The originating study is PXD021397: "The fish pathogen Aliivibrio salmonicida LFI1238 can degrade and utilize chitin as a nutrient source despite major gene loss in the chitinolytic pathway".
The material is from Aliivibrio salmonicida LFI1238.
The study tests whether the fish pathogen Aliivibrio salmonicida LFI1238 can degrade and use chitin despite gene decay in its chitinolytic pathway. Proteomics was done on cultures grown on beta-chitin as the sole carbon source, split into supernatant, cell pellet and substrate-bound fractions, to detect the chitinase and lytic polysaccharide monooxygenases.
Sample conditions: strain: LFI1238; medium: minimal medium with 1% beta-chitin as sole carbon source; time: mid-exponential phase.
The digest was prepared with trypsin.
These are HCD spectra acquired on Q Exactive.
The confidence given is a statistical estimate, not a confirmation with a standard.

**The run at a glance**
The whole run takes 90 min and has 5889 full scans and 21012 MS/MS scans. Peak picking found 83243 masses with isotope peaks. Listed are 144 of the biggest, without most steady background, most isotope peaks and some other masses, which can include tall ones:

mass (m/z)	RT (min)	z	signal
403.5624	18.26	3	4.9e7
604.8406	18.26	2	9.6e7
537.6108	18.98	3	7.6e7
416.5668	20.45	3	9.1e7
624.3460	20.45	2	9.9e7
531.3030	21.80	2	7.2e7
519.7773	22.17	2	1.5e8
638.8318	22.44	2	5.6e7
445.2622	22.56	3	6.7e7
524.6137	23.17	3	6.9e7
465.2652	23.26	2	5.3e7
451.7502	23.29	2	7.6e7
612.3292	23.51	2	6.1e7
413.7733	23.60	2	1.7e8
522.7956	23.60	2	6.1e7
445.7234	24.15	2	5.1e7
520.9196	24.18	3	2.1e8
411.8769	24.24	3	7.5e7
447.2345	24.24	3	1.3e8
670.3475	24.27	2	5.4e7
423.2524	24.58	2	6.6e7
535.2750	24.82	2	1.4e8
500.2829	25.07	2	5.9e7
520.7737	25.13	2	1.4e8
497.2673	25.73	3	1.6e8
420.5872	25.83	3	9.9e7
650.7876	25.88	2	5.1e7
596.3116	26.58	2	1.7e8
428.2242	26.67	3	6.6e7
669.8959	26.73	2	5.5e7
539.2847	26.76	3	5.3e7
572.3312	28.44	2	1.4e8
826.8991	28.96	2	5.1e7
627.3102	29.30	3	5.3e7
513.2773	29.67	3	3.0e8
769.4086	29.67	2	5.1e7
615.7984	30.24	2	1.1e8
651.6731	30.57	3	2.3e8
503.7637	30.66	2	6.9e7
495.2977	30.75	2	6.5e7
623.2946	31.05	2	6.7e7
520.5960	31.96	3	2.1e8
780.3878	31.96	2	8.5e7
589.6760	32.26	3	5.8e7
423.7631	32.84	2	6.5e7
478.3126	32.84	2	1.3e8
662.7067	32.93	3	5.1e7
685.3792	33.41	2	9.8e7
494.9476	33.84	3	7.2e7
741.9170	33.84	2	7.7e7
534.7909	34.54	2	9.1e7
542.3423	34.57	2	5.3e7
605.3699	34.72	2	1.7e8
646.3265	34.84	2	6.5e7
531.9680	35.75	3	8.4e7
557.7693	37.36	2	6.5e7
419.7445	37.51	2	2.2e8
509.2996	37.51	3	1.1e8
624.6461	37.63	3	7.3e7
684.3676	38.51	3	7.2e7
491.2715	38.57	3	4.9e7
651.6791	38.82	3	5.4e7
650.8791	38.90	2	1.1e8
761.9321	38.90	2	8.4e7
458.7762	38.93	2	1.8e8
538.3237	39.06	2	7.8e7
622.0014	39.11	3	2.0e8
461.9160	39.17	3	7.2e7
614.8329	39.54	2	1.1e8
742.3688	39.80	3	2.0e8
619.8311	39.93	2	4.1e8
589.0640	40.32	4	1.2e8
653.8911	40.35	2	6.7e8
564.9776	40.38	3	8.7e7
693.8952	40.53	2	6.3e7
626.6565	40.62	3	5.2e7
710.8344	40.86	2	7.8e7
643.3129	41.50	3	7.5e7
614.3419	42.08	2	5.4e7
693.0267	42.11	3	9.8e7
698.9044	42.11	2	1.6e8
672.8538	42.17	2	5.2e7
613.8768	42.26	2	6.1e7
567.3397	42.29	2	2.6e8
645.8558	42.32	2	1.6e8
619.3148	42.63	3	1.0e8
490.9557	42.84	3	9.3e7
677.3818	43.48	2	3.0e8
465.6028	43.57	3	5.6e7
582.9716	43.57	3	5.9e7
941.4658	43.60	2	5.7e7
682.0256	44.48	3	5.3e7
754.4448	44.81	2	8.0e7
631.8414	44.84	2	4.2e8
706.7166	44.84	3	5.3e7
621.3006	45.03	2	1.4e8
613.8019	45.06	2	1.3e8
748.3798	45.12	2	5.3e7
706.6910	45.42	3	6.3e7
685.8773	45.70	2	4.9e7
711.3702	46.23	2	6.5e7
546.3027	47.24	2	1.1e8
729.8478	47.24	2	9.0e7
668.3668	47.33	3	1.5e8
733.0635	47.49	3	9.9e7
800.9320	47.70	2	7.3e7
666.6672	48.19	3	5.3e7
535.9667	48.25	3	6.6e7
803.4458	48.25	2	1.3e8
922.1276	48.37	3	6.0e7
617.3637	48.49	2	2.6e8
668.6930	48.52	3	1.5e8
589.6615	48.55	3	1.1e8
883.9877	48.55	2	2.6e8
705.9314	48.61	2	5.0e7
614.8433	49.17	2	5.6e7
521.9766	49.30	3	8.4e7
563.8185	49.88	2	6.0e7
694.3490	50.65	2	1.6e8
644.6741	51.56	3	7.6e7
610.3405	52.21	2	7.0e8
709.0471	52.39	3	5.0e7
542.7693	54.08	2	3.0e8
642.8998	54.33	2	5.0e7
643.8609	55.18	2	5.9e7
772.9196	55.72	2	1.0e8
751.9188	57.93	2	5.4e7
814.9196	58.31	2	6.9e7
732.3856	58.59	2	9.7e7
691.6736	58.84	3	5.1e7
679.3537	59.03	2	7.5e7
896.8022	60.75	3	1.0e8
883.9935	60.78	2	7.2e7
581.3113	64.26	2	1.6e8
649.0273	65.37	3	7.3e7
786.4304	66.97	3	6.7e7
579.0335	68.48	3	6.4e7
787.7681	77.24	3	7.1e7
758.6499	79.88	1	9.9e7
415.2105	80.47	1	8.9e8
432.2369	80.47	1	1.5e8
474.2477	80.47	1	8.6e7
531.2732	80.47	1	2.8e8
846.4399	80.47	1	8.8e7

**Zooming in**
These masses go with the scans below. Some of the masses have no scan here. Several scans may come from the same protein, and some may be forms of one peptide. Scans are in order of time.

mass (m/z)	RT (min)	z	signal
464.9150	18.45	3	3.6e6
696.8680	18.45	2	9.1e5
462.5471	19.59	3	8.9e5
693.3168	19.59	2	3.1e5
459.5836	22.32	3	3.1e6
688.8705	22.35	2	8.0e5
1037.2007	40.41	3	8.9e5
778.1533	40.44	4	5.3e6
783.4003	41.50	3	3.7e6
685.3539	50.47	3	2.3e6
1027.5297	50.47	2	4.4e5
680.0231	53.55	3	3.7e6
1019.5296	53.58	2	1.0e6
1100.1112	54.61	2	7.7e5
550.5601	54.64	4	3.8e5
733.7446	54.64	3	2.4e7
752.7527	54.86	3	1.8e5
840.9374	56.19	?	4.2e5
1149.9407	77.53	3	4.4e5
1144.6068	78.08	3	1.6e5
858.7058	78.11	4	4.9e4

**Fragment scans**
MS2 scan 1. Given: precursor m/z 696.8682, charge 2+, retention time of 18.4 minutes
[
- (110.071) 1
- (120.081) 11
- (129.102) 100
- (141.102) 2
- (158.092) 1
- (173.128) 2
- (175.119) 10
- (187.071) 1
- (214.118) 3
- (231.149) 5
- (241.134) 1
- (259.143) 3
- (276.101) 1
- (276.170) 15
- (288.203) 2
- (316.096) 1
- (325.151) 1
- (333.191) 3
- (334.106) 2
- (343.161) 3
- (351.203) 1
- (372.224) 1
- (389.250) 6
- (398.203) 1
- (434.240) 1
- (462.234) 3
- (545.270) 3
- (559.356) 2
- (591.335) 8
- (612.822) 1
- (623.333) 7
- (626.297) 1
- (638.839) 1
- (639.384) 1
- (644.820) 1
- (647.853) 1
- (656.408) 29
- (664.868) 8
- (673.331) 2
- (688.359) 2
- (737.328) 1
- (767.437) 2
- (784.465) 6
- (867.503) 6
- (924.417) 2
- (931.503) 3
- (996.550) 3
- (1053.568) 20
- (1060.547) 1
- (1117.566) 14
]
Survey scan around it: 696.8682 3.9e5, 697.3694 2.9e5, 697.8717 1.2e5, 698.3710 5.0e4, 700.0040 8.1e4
Peak annotations: y1 +R at 175.119, y2 +L at 288.203, y3 +T at 389.250, y5 +GI at 559.356, y6 +P at 656.408, y7 +Q at 784.465, y8 +M(+15.99) at 931.503, y9 +E at 1060.547, y10 +G at 1117.566, y11^2 +K at 623.333, b2 +FK at 276.170, b3 +G at 333.191, b4 +E at 462.234, b6 +M(+15.99)Q at 737.328, y1-NH3 at 158.092, y3-NH3 at 372.224, y6-NH3 at 639.384, y7-NH3 at 767.437, y8-CH4SO at 867.503, y9-CH4SO at 996.550, y10-CH4SO at 1053.568, y11-CH4SO^2 at 591.335, b2-NH3 at 259.143, b5-CH4SO at 545.270, b6-CH4SO at 673.331, a4 at 434.240, precursor-CH4SO^2 at 664.868, precursor-NH3^2 at 688.359, internal GE at 187.071, internal M(+15.99)Q at 276.101, internal GEM(+15.99)-H2O at 316.096, internal GEM(+15.99) at 334.106, immonium F at 120.081
Peptide call: FKGEM(+15.99)QPGITLR
Match probability: 0.99
Source protein: Aconitate hydratase B (acnB, B6EL27)

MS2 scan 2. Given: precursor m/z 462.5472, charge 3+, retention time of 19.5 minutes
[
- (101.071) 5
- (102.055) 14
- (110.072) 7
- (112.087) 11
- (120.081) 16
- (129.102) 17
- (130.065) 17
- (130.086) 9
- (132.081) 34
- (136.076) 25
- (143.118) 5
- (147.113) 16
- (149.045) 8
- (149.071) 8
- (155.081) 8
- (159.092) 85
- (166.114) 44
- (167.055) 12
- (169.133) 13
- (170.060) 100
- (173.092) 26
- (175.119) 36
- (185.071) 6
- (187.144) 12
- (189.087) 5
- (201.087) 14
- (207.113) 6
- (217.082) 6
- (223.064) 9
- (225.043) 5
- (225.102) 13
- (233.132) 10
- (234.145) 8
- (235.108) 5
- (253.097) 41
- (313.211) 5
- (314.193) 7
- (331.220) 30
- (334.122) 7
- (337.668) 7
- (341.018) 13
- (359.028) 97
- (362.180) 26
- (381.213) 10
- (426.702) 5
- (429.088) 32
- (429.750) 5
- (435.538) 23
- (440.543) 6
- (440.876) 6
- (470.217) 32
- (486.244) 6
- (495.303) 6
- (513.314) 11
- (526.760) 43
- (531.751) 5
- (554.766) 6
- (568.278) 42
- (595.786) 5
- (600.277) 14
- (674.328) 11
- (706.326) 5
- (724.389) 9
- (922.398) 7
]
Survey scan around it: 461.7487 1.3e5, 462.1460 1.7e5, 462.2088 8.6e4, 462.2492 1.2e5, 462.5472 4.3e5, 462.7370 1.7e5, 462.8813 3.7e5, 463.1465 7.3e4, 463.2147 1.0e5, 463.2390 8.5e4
Peak annotations: y1 +R at 175.119, y2 +R at 331.220, y2^2 at 166.114, y6^2 at 362.180, y7^2 +E at 426.702, y8^2 +S at 470.217, y9^2 +I at 526.760, y10^2 +M(+15.99) at 600.277, b2 +WM(+15.99) at 334.122, y2-H2O at 313.211, y2-NH3 at 314.193, y4-NH3 at 486.244, y6-NH3 at 706.326, y8-NH3 at 922.398, y10-CH4SO^2 at 568.278, immonium E at 102.055, immonium R-NH3 at 112.087, immonium Y at 136.076, immonium W at 159.092
Peptide call: WM(+15.99)ISEGYGDRR
Match probability: 0.99
Source protein: Aconitate hydratase B (acnB, B6EL27)

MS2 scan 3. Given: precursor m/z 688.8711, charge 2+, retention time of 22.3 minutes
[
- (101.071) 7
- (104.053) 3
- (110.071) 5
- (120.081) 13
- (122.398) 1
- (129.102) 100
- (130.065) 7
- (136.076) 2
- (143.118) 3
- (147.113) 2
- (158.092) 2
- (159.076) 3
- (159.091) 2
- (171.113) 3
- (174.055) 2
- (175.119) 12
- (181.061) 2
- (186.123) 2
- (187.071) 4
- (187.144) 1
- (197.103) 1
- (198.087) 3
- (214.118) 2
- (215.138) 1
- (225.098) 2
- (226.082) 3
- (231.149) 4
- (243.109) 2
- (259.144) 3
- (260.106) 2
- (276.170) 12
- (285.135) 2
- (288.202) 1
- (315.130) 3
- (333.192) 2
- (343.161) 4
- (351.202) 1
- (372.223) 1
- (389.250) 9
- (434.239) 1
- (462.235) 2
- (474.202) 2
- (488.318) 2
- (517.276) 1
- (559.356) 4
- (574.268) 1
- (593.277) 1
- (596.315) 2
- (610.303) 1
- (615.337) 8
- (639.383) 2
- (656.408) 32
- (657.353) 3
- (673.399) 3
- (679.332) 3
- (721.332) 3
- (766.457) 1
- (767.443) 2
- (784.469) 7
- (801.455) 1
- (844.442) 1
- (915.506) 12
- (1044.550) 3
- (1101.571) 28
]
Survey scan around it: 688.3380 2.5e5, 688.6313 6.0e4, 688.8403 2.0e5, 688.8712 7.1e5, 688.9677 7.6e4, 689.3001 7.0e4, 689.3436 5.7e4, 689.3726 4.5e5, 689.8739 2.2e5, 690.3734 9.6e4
Relative to scan 1, this peptide measures about 15.99 Da lighter. The peaks in common include that scan's b3, b4, y1, y2, y3, y5, y6 and y7. Moved by the same mass, divided by the ion's charge: that scan's b6 to 721.332, y8 to 915.506, y9 to 1044.550, y10 to 1101.571, y11^2 to 615.337.
Peak annotations: y1 +R at 175.119, y2 +L at 288.202, y3 +T at 389.250, y5 +GI at 559.356, y6 +P at 656.408, y7 +Q at 784.469, y8 +M at 915.506, y9 +E at 1044.550, y10 +G at 1101.571, y11^2 +K at 615.337, b2 +FK at 276.170, b3 +G at 333.192, b4 +E at 462.235, b5 +M at 593.277, b6 +Q at 721.332, y1-NH3 at 158.092, y3-NH3 at 372.223, y6-NH3 at 639.383, y7-H2O at 766.457, y7-NH3 at 767.443, b2-NH3 at 259.144, a4 at 434.239, internal GI-CO at 143.118, internal GE-CO at 159.076, internal GI at 171.113, internal KG at 186.123, internal GE at 187.071, internal IT-CO at 187.144, internal IT at 215.138, internal MQ at 260.106, immonium Q at 101.071, immonium M at 104.053, immonium F at 120.081
Peptide call: FKGEMQPGITLR
Match probability: 0.99
Source protein: Aconitate hydratase B (acnB, B6EL27)

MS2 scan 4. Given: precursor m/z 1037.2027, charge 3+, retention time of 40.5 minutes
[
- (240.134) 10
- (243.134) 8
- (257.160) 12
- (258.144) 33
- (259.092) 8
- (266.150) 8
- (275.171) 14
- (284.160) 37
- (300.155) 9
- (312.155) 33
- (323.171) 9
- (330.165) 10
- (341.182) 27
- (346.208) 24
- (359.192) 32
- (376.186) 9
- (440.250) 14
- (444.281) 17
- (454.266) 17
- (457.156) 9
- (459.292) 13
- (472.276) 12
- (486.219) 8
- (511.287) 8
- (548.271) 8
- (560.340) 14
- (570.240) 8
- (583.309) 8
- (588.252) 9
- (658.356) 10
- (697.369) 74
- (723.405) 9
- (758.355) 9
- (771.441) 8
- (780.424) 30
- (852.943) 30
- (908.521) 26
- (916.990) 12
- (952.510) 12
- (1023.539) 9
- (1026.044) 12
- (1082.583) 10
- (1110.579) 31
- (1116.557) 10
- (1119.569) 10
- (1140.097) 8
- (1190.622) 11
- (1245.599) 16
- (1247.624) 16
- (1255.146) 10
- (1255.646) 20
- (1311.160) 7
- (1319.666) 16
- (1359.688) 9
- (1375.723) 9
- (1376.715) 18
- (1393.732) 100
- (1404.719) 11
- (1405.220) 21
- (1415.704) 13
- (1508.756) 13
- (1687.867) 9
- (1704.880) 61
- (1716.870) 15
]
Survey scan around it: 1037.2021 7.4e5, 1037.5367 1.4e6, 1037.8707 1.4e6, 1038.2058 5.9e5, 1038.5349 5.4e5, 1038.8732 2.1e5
Peak annotations: y2 +QK at 275.171, y3 +A at 346.208, y4 +L at 459.292, y5 +T at 560.340, y6 +Y at 723.405, y7 +G at 780.424, y8 +K at 908.521, y9 +D at 1023.539, y10 +S at 1110.579, y13 +PSV at 1393.732, y13^2 at 697.369, y14 +D at 1508.756, y16 +PV at 1704.880, y16^2 at 852.943, y17^2 +K at 916.990, y18^2 +A at 952.510, y19^2 +F at 1026.044, y20^2 +L at 1082.583, y21^2 +D at 1140.097, y22^2 +T at 1190.622, y23^2 +E at 1255.146, y24^2 +E at 1319.666, y26^2 +GL at 1404.719, b4 at 359.192, b5 +L at 472.276, b16 at 1716.870, y2-H2O at 257.160, y2-NH3 at 258.144, y13-H2O at 1375.723, y13-NH3 at 1376.715, y16-NH3 at 1687.867, y24-NH3^2 at 1311.160, b3-H2O at 284.160, b4-H2O at 341.182, b5-H2O at 454.266, b6-H2O at 583.309, a5 at 444.281, internal LE at 243.134, internal EE at 259.092, internal GLE at 300.155, internal PVD at 312.155, internal TDL at 330.165, internal DLF at 376.186, internal KPVD at 440.250, internal PSVSD at 486.219, y23^2+i at 1255.646, y26^2+i at 1405.220
Peptide call: TSLGLEETDLFAKPVDPSVSDKGYTLAQK
Match probability: 0.99
Source protein: Aconitate hydratase B (acnB, B6EL27)

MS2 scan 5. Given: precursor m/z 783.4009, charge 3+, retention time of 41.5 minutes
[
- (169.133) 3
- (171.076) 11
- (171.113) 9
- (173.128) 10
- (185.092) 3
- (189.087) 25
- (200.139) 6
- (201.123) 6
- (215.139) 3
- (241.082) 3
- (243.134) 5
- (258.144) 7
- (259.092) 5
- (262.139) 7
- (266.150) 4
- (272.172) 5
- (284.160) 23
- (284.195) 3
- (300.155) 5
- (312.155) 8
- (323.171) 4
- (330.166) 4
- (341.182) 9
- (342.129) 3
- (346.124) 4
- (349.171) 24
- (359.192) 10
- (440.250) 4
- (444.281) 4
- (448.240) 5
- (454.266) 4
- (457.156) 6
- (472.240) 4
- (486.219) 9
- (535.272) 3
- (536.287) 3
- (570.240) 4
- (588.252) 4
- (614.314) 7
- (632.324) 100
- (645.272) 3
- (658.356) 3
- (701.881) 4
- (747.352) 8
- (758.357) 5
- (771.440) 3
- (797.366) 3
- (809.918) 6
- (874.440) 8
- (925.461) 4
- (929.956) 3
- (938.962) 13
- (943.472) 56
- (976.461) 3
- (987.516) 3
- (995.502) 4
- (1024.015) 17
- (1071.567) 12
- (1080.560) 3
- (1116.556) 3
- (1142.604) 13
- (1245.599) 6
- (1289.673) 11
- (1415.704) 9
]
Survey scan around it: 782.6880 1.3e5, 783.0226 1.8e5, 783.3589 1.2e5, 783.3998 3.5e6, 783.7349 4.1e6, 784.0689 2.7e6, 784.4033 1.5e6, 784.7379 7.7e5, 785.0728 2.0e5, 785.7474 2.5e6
Compared with scan 4, this peptide measures about 761.41 Da lighter. Shared peaks include scan 4's b4. Moved by the same mass: that scan's y9 to 262.139 (y2 here), y10 to 349.171 (y3 here), y13 to 632.324 (y6 here), y14 to 747.352 (y7 here), y16 to 943.472 (y9 here).
Peak annotations: y2 +DK at 262.139, y3 +S at 349.171, y4 +V at 448.240, y5 +S at 535.272, y6 +P at 632.324, y7 +D at 747.352, y9 +PV at 943.472, y9^2 at 472.240, y10 +K at 1071.567, y10^2 at 536.287, y11 +A at 1142.604, y12 +F at 1289.673, y13^2 +L at 701.881, y15^2 +TD at 809.918, y16^2 +E at 874.440, y17^2 +E at 938.962, y18^2 +L at 995.502, y19^2 +G at 1024.015, y20^2 +L at 1080.560, b2 +TS at 189.087, b4 +LG at 359.192, y6-H2O at 614.314, y9-H2O at 925.461, y17-H2O^2 at 929.956, b2-H2O at 171.076, b3-H2O at 284.160, b4-H2O at 341.182, b5-H2O at 454.266, internal LG at 171.113, internal SL-CO at 173.128, internal PS at 185.092, internal AK at 200.139, internal SL at 201.123, internal LE-CO at 215.139, internal EE-H2O at 241.082, internal LE at 243.134, internal SLG at 258.144, internal EE at 259.092, internal LGL at 284.195, internal GLE at 300.155, internal PVD at 312.155, internal TDL at 330.166, internal ETD at 346.124, internal KPVD at 440.250, internal PSVSD at 486.219
Peptide call: TSLGLEETDLFAKPVDPSVSDK
Match probability: 0.99
Source protein: Aconitate hydratase B (acnB, B6EL27)

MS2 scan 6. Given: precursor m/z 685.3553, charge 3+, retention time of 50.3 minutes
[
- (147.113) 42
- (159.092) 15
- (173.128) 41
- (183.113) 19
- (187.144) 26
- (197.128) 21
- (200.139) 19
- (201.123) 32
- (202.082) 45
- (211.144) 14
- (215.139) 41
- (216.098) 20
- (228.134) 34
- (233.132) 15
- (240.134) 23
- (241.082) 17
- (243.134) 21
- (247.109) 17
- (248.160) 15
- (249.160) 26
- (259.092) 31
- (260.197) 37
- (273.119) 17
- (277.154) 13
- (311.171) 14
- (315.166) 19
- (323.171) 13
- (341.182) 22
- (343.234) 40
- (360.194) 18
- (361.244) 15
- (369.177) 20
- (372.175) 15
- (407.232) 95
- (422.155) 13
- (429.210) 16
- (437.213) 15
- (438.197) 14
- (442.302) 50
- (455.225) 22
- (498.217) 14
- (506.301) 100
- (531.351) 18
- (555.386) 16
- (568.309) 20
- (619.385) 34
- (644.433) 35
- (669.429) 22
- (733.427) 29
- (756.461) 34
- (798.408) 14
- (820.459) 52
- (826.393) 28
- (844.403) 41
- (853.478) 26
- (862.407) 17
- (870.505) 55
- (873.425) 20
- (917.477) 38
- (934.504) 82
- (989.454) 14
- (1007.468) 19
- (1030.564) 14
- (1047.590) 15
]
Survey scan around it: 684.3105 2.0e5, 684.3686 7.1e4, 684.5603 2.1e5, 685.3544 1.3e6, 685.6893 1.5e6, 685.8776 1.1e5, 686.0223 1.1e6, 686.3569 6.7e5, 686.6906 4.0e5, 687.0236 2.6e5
Peak annotations: y1 +K at 147.113, y2 +L at 260.197, y3 +M(+15.99) at 407.232, y4 +V at 506.301, y5 +I at 619.385, y6 +N at 733.427, y7 +S at 820.459, y8 +N at 934.504, y9 +L at 1047.590, b2 +LS at 201.123, b8 at 844.403, b9 +Y at 1007.468, y3-CH4SO at 343.234, y4-CH4SO at 442.302, y5-CH4SO at 555.386, y6-CH4SO at 669.429, y7-CH4SO at 756.461, y8-CH4SO at 870.505, y8-NH3 at 917.477, y9-NH3 at 1030.564, b2-H2O at 183.113, b3-H2O at 311.171, b4-NH3 at 369.177, b5-H2O at 455.225, b6-H2O at 568.309, b8-H2O at 826.393, b9-H2O at 989.454, a2 at 173.128, internal LN-CO at 200.139, internal NS at 202.082, internal IE-CO at 215.139, internal SQ at 216.098, internal LN at 228.134, internal EE-H2O at 241.082, internal IE at 243.134, internal VM(+15.99) at 247.109, internal YL-CO at 249.160, internal EE at 259.092, internal SQG at 273.119, internal YL at 277.154, internal LNS at 315.166, internal IVM(+15.99) at 360.194, internal IEE at 372.175, internal EEY at 422.155, internal LNSN at 429.210
Peptide call: LSQGSIEEYLNSNIVM(+15.99)LK
Match probability: 0.99
Source protein: Aconitate hydratase B (acnB, B6EL27)

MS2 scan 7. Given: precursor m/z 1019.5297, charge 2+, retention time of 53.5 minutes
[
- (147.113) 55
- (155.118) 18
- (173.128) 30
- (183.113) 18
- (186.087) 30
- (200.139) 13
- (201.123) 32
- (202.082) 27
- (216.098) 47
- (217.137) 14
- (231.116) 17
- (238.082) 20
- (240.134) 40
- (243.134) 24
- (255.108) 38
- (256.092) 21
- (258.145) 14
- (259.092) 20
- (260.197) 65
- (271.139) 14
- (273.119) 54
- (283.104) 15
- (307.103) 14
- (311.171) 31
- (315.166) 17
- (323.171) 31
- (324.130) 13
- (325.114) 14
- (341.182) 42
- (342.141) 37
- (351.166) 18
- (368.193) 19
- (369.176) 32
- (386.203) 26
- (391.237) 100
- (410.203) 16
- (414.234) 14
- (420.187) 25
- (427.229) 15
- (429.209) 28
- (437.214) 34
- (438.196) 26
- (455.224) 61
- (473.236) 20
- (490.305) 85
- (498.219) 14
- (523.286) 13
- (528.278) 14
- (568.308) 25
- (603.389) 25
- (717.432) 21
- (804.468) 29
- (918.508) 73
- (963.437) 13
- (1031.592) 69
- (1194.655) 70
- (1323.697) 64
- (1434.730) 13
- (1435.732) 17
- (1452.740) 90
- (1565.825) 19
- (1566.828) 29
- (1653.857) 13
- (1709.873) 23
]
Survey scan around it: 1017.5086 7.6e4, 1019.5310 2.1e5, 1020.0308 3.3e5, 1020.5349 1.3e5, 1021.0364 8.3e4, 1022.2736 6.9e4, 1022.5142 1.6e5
Against scan 6, this peptide measures about 16.00 Da lighter. The peaks in common include that scan's b2, y1 and y2. Shifted by that mass: scan 6's y3 to 391.237, y4 to 490.305, y5 to 603.389, y6 to 717.432, y7 to 804.468.
Peak annotations: y1 +K at 147.113, y2 +L at 260.197, y3 +M at 391.237, y4 +V at 490.305, y5 +I at 603.389, y6 +N at 717.432, y7 +S at 804.468, y8 +N at 918.508, y9 +L at 1031.592, y10 +Y at 1194.655, y11 +E at 1323.697, y12 +E at 1452.740, y13 +I at 1565.825, y15 +GS at 1709.873, b2 +LS at 201.123, b4 +QG at 386.203, b5 +S at 473.236, y12-H2O at 1434.730, b2-H2O at 183.113, b3-H2O at 311.171, b4-H2O at 368.193, b4-NH3 at 369.176, b5-H2O at 455.224, b6-H2O at 568.308, a2 at 173.128, internal QG at 186.087, internal NS at 202.082, internal SQ at 216.098, internal VM at 231.116, internal GSI-H2O at 240.134, internal IE at 243.134, internal SQG-H2O at 255.108, internal GSI at 258.145, internal EE at 259.092, internal SQG at 273.119, internal LNS at 315.166, internal SNIV at 414.234, internal LNSN at 429.209, y12-H2O+i at 1435.732, y13+i at 1566.828
Peptide call: LSQGSIEEYLNSNIVMLK
Match probability: 0.99
Source protein: Aconitate hydratase B (acnB, B6EL27)

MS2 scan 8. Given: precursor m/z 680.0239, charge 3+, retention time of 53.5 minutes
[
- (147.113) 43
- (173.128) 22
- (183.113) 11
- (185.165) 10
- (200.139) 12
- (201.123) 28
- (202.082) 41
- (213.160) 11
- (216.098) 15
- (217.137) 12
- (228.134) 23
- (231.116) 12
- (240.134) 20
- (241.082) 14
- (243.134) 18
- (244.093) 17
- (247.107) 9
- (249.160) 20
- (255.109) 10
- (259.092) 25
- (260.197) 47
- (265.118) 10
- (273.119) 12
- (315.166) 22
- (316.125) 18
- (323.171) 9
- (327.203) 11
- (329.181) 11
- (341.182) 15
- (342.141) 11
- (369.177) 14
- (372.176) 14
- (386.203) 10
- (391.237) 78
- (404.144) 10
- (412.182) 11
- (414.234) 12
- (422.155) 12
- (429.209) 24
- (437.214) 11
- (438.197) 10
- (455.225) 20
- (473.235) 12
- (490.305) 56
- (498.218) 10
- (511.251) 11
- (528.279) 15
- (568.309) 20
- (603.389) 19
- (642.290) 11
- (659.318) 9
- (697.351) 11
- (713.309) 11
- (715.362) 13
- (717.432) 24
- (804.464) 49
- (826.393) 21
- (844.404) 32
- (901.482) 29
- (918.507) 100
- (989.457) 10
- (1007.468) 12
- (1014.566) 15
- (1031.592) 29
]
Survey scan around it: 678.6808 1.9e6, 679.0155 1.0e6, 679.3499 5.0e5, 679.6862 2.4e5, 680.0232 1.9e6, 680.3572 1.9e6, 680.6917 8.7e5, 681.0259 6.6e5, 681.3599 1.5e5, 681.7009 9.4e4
Same neutral mass as scan 7, in a different charge state and at about the same time. Shared peaks include scan 7's y2, y3, y4, y5, y6, y7, y8 and y9.
Peak annotations: y1 +K at 147.113, y2 +L at 260.197, y3 +M at 391.237, y4 +V at 490.305, y5 +I at 603.389, y6 +N at 717.432, y7 +S at 804.464, y8 +N at 918.507, y9 +L at 1031.592, b2 +LS at 201.123, b3 +Q at 329.181, b4 +G at 386.203, b5 +S at 473.235, b7 +IE at 715.362, b8 +E at 844.404, b9 +Y at 1007.468, y8-NH3 at 901.482, y9-NH3 at 1014.566, b2-H2O at 183.113, b4-NH3 at 369.177, b5-H2O at 455.225, b6-H2O at 568.309, b7-H2O at 697.351, b8-H2O at 826.393, b9-H2O at 989.457, a2 at 173.128, internal IV-CO at 185.165, internal LN-CO at 200.139, internal NS at 202.082, internal IV at 213.160, internal SQ at 216.098, internal LN at 228.134, internal VM at 231.116, internal EE-H2O at 241.082, internal IE at 243.134, internal SQG-H2O at 255.109, internal EE at 259.092, internal SQG at 273.119, internal LNS at 315.166, internal NSN at 316.125, internal NIV at 327.203, internal IEE at 372.176, internal EEY-H2O at 404.144, internal SNIV at 414.234, internal EEY at 422.155, internal LNSN at 429.209
Peptide call: LSQGSIEEYLNSNIVMLK
Match probability: 0.99
Source protein: Aconitate hydratase B (acnB, B6EL27)

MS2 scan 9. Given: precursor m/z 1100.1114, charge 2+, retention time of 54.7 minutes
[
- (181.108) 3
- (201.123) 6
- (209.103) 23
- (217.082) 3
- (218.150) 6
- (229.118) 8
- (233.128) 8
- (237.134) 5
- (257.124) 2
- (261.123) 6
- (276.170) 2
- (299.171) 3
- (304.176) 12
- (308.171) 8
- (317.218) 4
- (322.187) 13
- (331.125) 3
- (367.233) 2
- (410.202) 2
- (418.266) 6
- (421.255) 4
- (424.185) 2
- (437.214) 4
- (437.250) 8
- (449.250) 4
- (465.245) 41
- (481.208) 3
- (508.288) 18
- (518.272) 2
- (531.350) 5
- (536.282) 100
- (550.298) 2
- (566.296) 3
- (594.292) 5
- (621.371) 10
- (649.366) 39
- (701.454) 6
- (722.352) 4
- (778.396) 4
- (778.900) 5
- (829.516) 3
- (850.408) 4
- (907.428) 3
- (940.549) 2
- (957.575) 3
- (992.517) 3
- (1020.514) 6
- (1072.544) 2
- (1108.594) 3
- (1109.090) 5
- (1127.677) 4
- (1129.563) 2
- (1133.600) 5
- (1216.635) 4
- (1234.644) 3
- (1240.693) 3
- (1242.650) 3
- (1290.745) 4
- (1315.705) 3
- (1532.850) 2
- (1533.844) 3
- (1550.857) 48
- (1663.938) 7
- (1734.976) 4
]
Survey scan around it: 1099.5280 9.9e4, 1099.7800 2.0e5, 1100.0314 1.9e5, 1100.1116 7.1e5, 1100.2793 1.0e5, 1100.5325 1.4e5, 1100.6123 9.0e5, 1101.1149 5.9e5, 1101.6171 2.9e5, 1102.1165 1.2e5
Peak annotations: y2 +AK at 218.150, y3 +V at 317.218, y4 +T at 418.266, y5 +L at 531.350, y7 +GL at 701.454, y8 +Q at 829.516, y9 +Q at 957.575, y11 +GI at 1127.677, y12 +Y at 1290.745, y14 +PY at 1550.857, y15 +I at 1663.938, y16 +A at 1734.976, b2 +DL at 229.118, b4 +VH at 465.245, b5 +A at 536.282, b6 +I at 649.366, b9 +PYY at 1072.544, b10 +G at 1129.563, b11 +I at 1242.650, b14^2 +QQG at 778.396, y9-NH3 at 940.549, y14-H2O at 1532.850, b5-H2O at 518.272, a2 at 201.123, a4 at 437.250, a5 at 508.288, a6 at 621.371, internal HA-CO at 181.108, internal HA at 209.103, internal PY-CO at 233.128, internal VH at 237.134, internal QQ at 257.124, internal PY at 261.123, internal GIQ at 299.171, internal VHA at 308.171, internal HAI at 322.187, internal LVHA at 421.255, internal PYY at 424.185, internal PYYG at 481.208, internal PYYGI at 594.292, internal PYYGIQ at 722.352, b14^2+i at 778.900, y14-H2O+i at 1533.844
Peptide call: DLVHAIPYYGIQQGLLTVAK
Match probability: 0.99
Source protein: Aconitate hydratase B (acnB, B6EL27)

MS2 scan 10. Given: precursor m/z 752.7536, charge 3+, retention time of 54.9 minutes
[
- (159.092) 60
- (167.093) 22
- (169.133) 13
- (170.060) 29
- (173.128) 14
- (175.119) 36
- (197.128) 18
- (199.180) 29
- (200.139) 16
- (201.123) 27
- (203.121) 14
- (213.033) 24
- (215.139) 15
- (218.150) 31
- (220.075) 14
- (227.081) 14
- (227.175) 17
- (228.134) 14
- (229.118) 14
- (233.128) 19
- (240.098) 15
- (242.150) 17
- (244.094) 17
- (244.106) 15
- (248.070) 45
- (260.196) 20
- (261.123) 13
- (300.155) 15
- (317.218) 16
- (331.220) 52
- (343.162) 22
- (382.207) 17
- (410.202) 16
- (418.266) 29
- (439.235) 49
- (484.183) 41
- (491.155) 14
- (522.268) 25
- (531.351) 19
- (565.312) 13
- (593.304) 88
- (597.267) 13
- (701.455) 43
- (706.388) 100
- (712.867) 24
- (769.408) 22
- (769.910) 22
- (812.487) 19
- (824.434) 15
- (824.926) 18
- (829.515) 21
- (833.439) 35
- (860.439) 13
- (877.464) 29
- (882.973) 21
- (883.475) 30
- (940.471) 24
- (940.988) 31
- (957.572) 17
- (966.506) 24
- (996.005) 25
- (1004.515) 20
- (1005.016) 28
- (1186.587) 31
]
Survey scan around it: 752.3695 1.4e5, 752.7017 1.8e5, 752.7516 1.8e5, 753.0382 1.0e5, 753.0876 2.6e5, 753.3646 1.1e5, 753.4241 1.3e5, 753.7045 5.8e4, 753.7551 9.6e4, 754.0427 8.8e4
Compared with scan 9, this peptide measures about 57.03 Da heavier. Recurring here: scan 9's b2, y2, y3, y4, y5, y7, y8 and y9. Moved by the same mass: scan 9's b4 to 522.268, b5 to 593.304, b6 to 706.388, b10 to 1186.587.
Peak annotations: y2 +AK at 218.150, y3 +V at 317.218, y4 +T at 418.266, y5 +L at 531.351, y7 +GL at 701.455, y8 +Q at 829.515, y9 +Q at 957.572, b2 +DL at 229.118, b4 +VH(+57.02) at 522.268, b5 +A at 593.304, b6 +I at 706.388, b8 +PY at 966.506, b10 +YG at 1186.587, y2-H2O at 200.139, y8-NH3 at 812.487, a2 at 201.123, a5 at 565.312
Peptide call: DLVH(+57.02)AIPYYGIQQGLLTVAK
Match probability: 0.65
Source protein: Aconitate hydratase B (acnB, B6EL27), if the peptide is right

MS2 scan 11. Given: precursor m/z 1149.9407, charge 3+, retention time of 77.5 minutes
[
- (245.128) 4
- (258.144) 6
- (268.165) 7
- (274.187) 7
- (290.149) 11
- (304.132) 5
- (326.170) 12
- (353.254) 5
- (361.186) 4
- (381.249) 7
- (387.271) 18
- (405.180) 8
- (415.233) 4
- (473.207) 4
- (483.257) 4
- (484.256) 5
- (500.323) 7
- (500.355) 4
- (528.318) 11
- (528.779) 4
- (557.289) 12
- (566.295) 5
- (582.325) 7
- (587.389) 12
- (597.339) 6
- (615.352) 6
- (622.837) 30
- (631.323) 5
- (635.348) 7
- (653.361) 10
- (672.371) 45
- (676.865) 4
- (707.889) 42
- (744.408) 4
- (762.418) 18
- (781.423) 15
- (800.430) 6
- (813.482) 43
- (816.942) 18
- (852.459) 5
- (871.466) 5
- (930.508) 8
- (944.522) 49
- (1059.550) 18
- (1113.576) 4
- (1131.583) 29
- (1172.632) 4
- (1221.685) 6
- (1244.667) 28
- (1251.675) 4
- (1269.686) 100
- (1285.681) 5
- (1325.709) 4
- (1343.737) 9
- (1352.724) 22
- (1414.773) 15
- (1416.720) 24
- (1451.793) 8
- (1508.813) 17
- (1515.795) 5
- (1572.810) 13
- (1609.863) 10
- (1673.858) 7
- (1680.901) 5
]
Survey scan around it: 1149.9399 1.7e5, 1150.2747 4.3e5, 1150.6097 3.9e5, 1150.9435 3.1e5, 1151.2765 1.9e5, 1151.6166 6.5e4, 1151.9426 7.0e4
Peak annotations: y2 +VR at 274.187, y3 +L at 387.271, y4 +I at 500.355, y5 +S at 587.389, y7 +PE at 813.482, y8 +M at 944.522, y9 +D at 1059.550, y10 +L at 1172.632, y11 +P at 1269.686, y11^2 at 635.348, y12 +M(+15.99) at 1416.720, y13 +V at 1515.795, y14 +G at 1572.810, y15 +T at 1673.858, b2 +FP at 245.128, b4 +LG at 415.233, b5 +I at 528.318, b6 +S at 615.352, b7 +F at 762.418, b9 +PA at 930.508, b12 +GSG at 1131.583, b13 +L at 1244.667, b14 +V at 1343.737, b15 +A at 1414.773, y11-H2O at 1251.675, y12-CH4SO at 1352.724, y13-CH4SO at 1451.793, y14-CH4SO at 1508.813, y15-CH4SO at 1609.863, y16-CH4SO at 1680.901, b6-H2O at 597.339, b7-H2O at 744.408, b12-H2O at 1113.576, a5 at 500.323, internal GIS at 258.144, internal PLG at 268.165, internal AFA at 290.149, internal GVM(+15.99) at 304.132, internal PLD at 326.170, internal AFAA at 361.186, internal PLGI at 381.249, internal TGVM(+15.99) at 405.180, internal M(+15.99)PLD at 473.207, internal PAGSGL at 483.257
Peptide call: FPLGISFPAGSGLVAFAAATGVM(+15.99)PLDMPESILVR
Match probability: 0.95
Source protein: Aconitate hydratase B (acnB, B6EL27)

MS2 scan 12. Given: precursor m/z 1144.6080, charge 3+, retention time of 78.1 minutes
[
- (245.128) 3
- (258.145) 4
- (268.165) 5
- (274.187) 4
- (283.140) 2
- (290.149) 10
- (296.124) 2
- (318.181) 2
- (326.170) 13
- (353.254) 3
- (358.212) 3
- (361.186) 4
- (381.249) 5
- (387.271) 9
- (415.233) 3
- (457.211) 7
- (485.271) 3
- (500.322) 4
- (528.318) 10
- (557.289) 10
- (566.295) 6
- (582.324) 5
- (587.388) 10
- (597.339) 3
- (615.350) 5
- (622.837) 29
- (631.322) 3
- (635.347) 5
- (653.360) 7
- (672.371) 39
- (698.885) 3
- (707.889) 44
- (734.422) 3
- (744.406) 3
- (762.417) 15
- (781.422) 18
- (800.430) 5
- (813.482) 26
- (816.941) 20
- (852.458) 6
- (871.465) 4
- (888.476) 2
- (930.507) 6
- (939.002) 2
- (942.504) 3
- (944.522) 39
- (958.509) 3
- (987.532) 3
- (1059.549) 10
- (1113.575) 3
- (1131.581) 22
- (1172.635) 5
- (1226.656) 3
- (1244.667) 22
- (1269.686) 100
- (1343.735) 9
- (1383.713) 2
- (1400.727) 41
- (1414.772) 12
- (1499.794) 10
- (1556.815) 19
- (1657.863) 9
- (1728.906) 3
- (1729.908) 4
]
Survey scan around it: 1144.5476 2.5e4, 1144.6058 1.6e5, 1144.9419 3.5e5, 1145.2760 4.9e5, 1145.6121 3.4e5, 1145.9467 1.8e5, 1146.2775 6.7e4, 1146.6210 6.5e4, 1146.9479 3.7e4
Relative to scan 11, the neutral mass is about 16.00 Da lighter. Shared peaks include scan 11's y3, y5, y7, y8, y9, y10, y11 and y11^2. Shifted by that mass: that scan's y12 to 1400.727, y13 to 1499.794, y14 to 1556.815, y15 to 1657.863.
Peak annotations: y2 +VR at 274.187, y3 +L at 387.271, y5 +SI at 587.388, y7 +PE at 813.482, y8 +M at 944.522, y9 +D at 1059.549, y10 +L at 1172.635, y11 +P at 1269.686, y11^2 at 635.347, y12 +M at 1400.727, y13 +V at 1499.794, y14 +G at 1556.815, y15 +T at 1657.863, y16 +A at 1728.906, b2 +FP at 245.128, b3 +L at 358.212, b4 +G at 415.233, b5 +I at 528.318, b6 +S at 615.350, b7 +F at 762.417, b9 +PA at 930.507, b10 +G at 987.532, b12 +SG at 1131.581, b13 +L at 1244.667, b14 +V at 1343.735, b15 +A at 1414.772, b6-H2O at 597.339, b7-H2O at 744.406, b12-H2O at 1113.575, b13-H2O at 1226.656, a5 at 500.322, a7 at 734.422, internal GIS at 258.145, internal PLG at 268.165, internal AFA at 290.149, internal VAF at 318.181, internal PLD at 326.170, internal AFAA at 361.186, internal PLGI at 381.249, internal MPLD at 457.211, y16+i at 1729.908
Peptide call: FPLGISFPAGSGLVAFAAATGVMPLDMPESILVR
Match probability: 0.95
Source protein: Aconitate hydratase B (acnB, B6EL27)

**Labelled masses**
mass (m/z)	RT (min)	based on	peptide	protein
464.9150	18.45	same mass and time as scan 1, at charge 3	FKGEM(+15.99)QPGITLR	acnB
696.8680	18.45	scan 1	FKGEM(+15.99)QPGITLR	acnB
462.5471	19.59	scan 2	WM(+15.99)ISEGYGDRR	acnB
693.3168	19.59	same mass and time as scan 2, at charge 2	WM(+15.99)ISEGYGDRR	acnB
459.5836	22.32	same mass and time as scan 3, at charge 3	FKGEMQPGITLR	acnB
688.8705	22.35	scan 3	FKGEMQPGITLR	acnB
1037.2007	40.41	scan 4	TSLGLEETDLFAKPVDPSVSDKGYTLAQK	acnB
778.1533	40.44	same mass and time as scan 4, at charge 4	TSLGLEETDLFAKPVDPSVSDKGYTLAQK	acnB
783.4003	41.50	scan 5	TSLGLEETDLFAKPVDPSVSDK	acnB
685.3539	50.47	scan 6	LSQGSIEEYLNSNIVM(+15.99)LK	acnB
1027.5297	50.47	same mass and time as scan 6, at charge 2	LSQGSIEEYLNSNIVM(+15.99)LK	acnB
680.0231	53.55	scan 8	LSQGSIEEYLNSNIVMLK	acnB
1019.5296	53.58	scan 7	LSQGSIEEYLNSNIVMLK	acnB
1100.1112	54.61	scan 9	DLVHAIPYYGIQQGLLTVAK	acnB
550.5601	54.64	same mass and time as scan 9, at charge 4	DLVHAIPYYGIQQGLLTVAK	acnB
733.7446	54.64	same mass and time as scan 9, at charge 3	DLVHAIPYYGIQQGLLTVAK	acnB
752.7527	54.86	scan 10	DLVH(+57.02)AIPYYGIQQGLLTVAK (uncertain)	acnB, if the peptide is right
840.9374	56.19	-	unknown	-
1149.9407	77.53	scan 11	FPLGISFPAGSGLVAFAAATGVM(+15.99)PLDMPESILVR	acnB
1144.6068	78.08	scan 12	FPLGISFPAGSGLVAFAAATGVMPLDMPESILVR	acnB
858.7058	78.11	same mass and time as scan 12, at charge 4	FPLGISFPAGSGLVAFAAATGVMPLDMPESILVR	acnB

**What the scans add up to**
- Scans 1, 2, 3, 4, 5, 6, 7, 8, 9, 11 and 12: 7 peptides of Aconitate hydratase B (acnB, B6EL27). These scans cover residues 356-384, 499-564 and 608-636 of its 862 residues. Scan 10 may belong here too.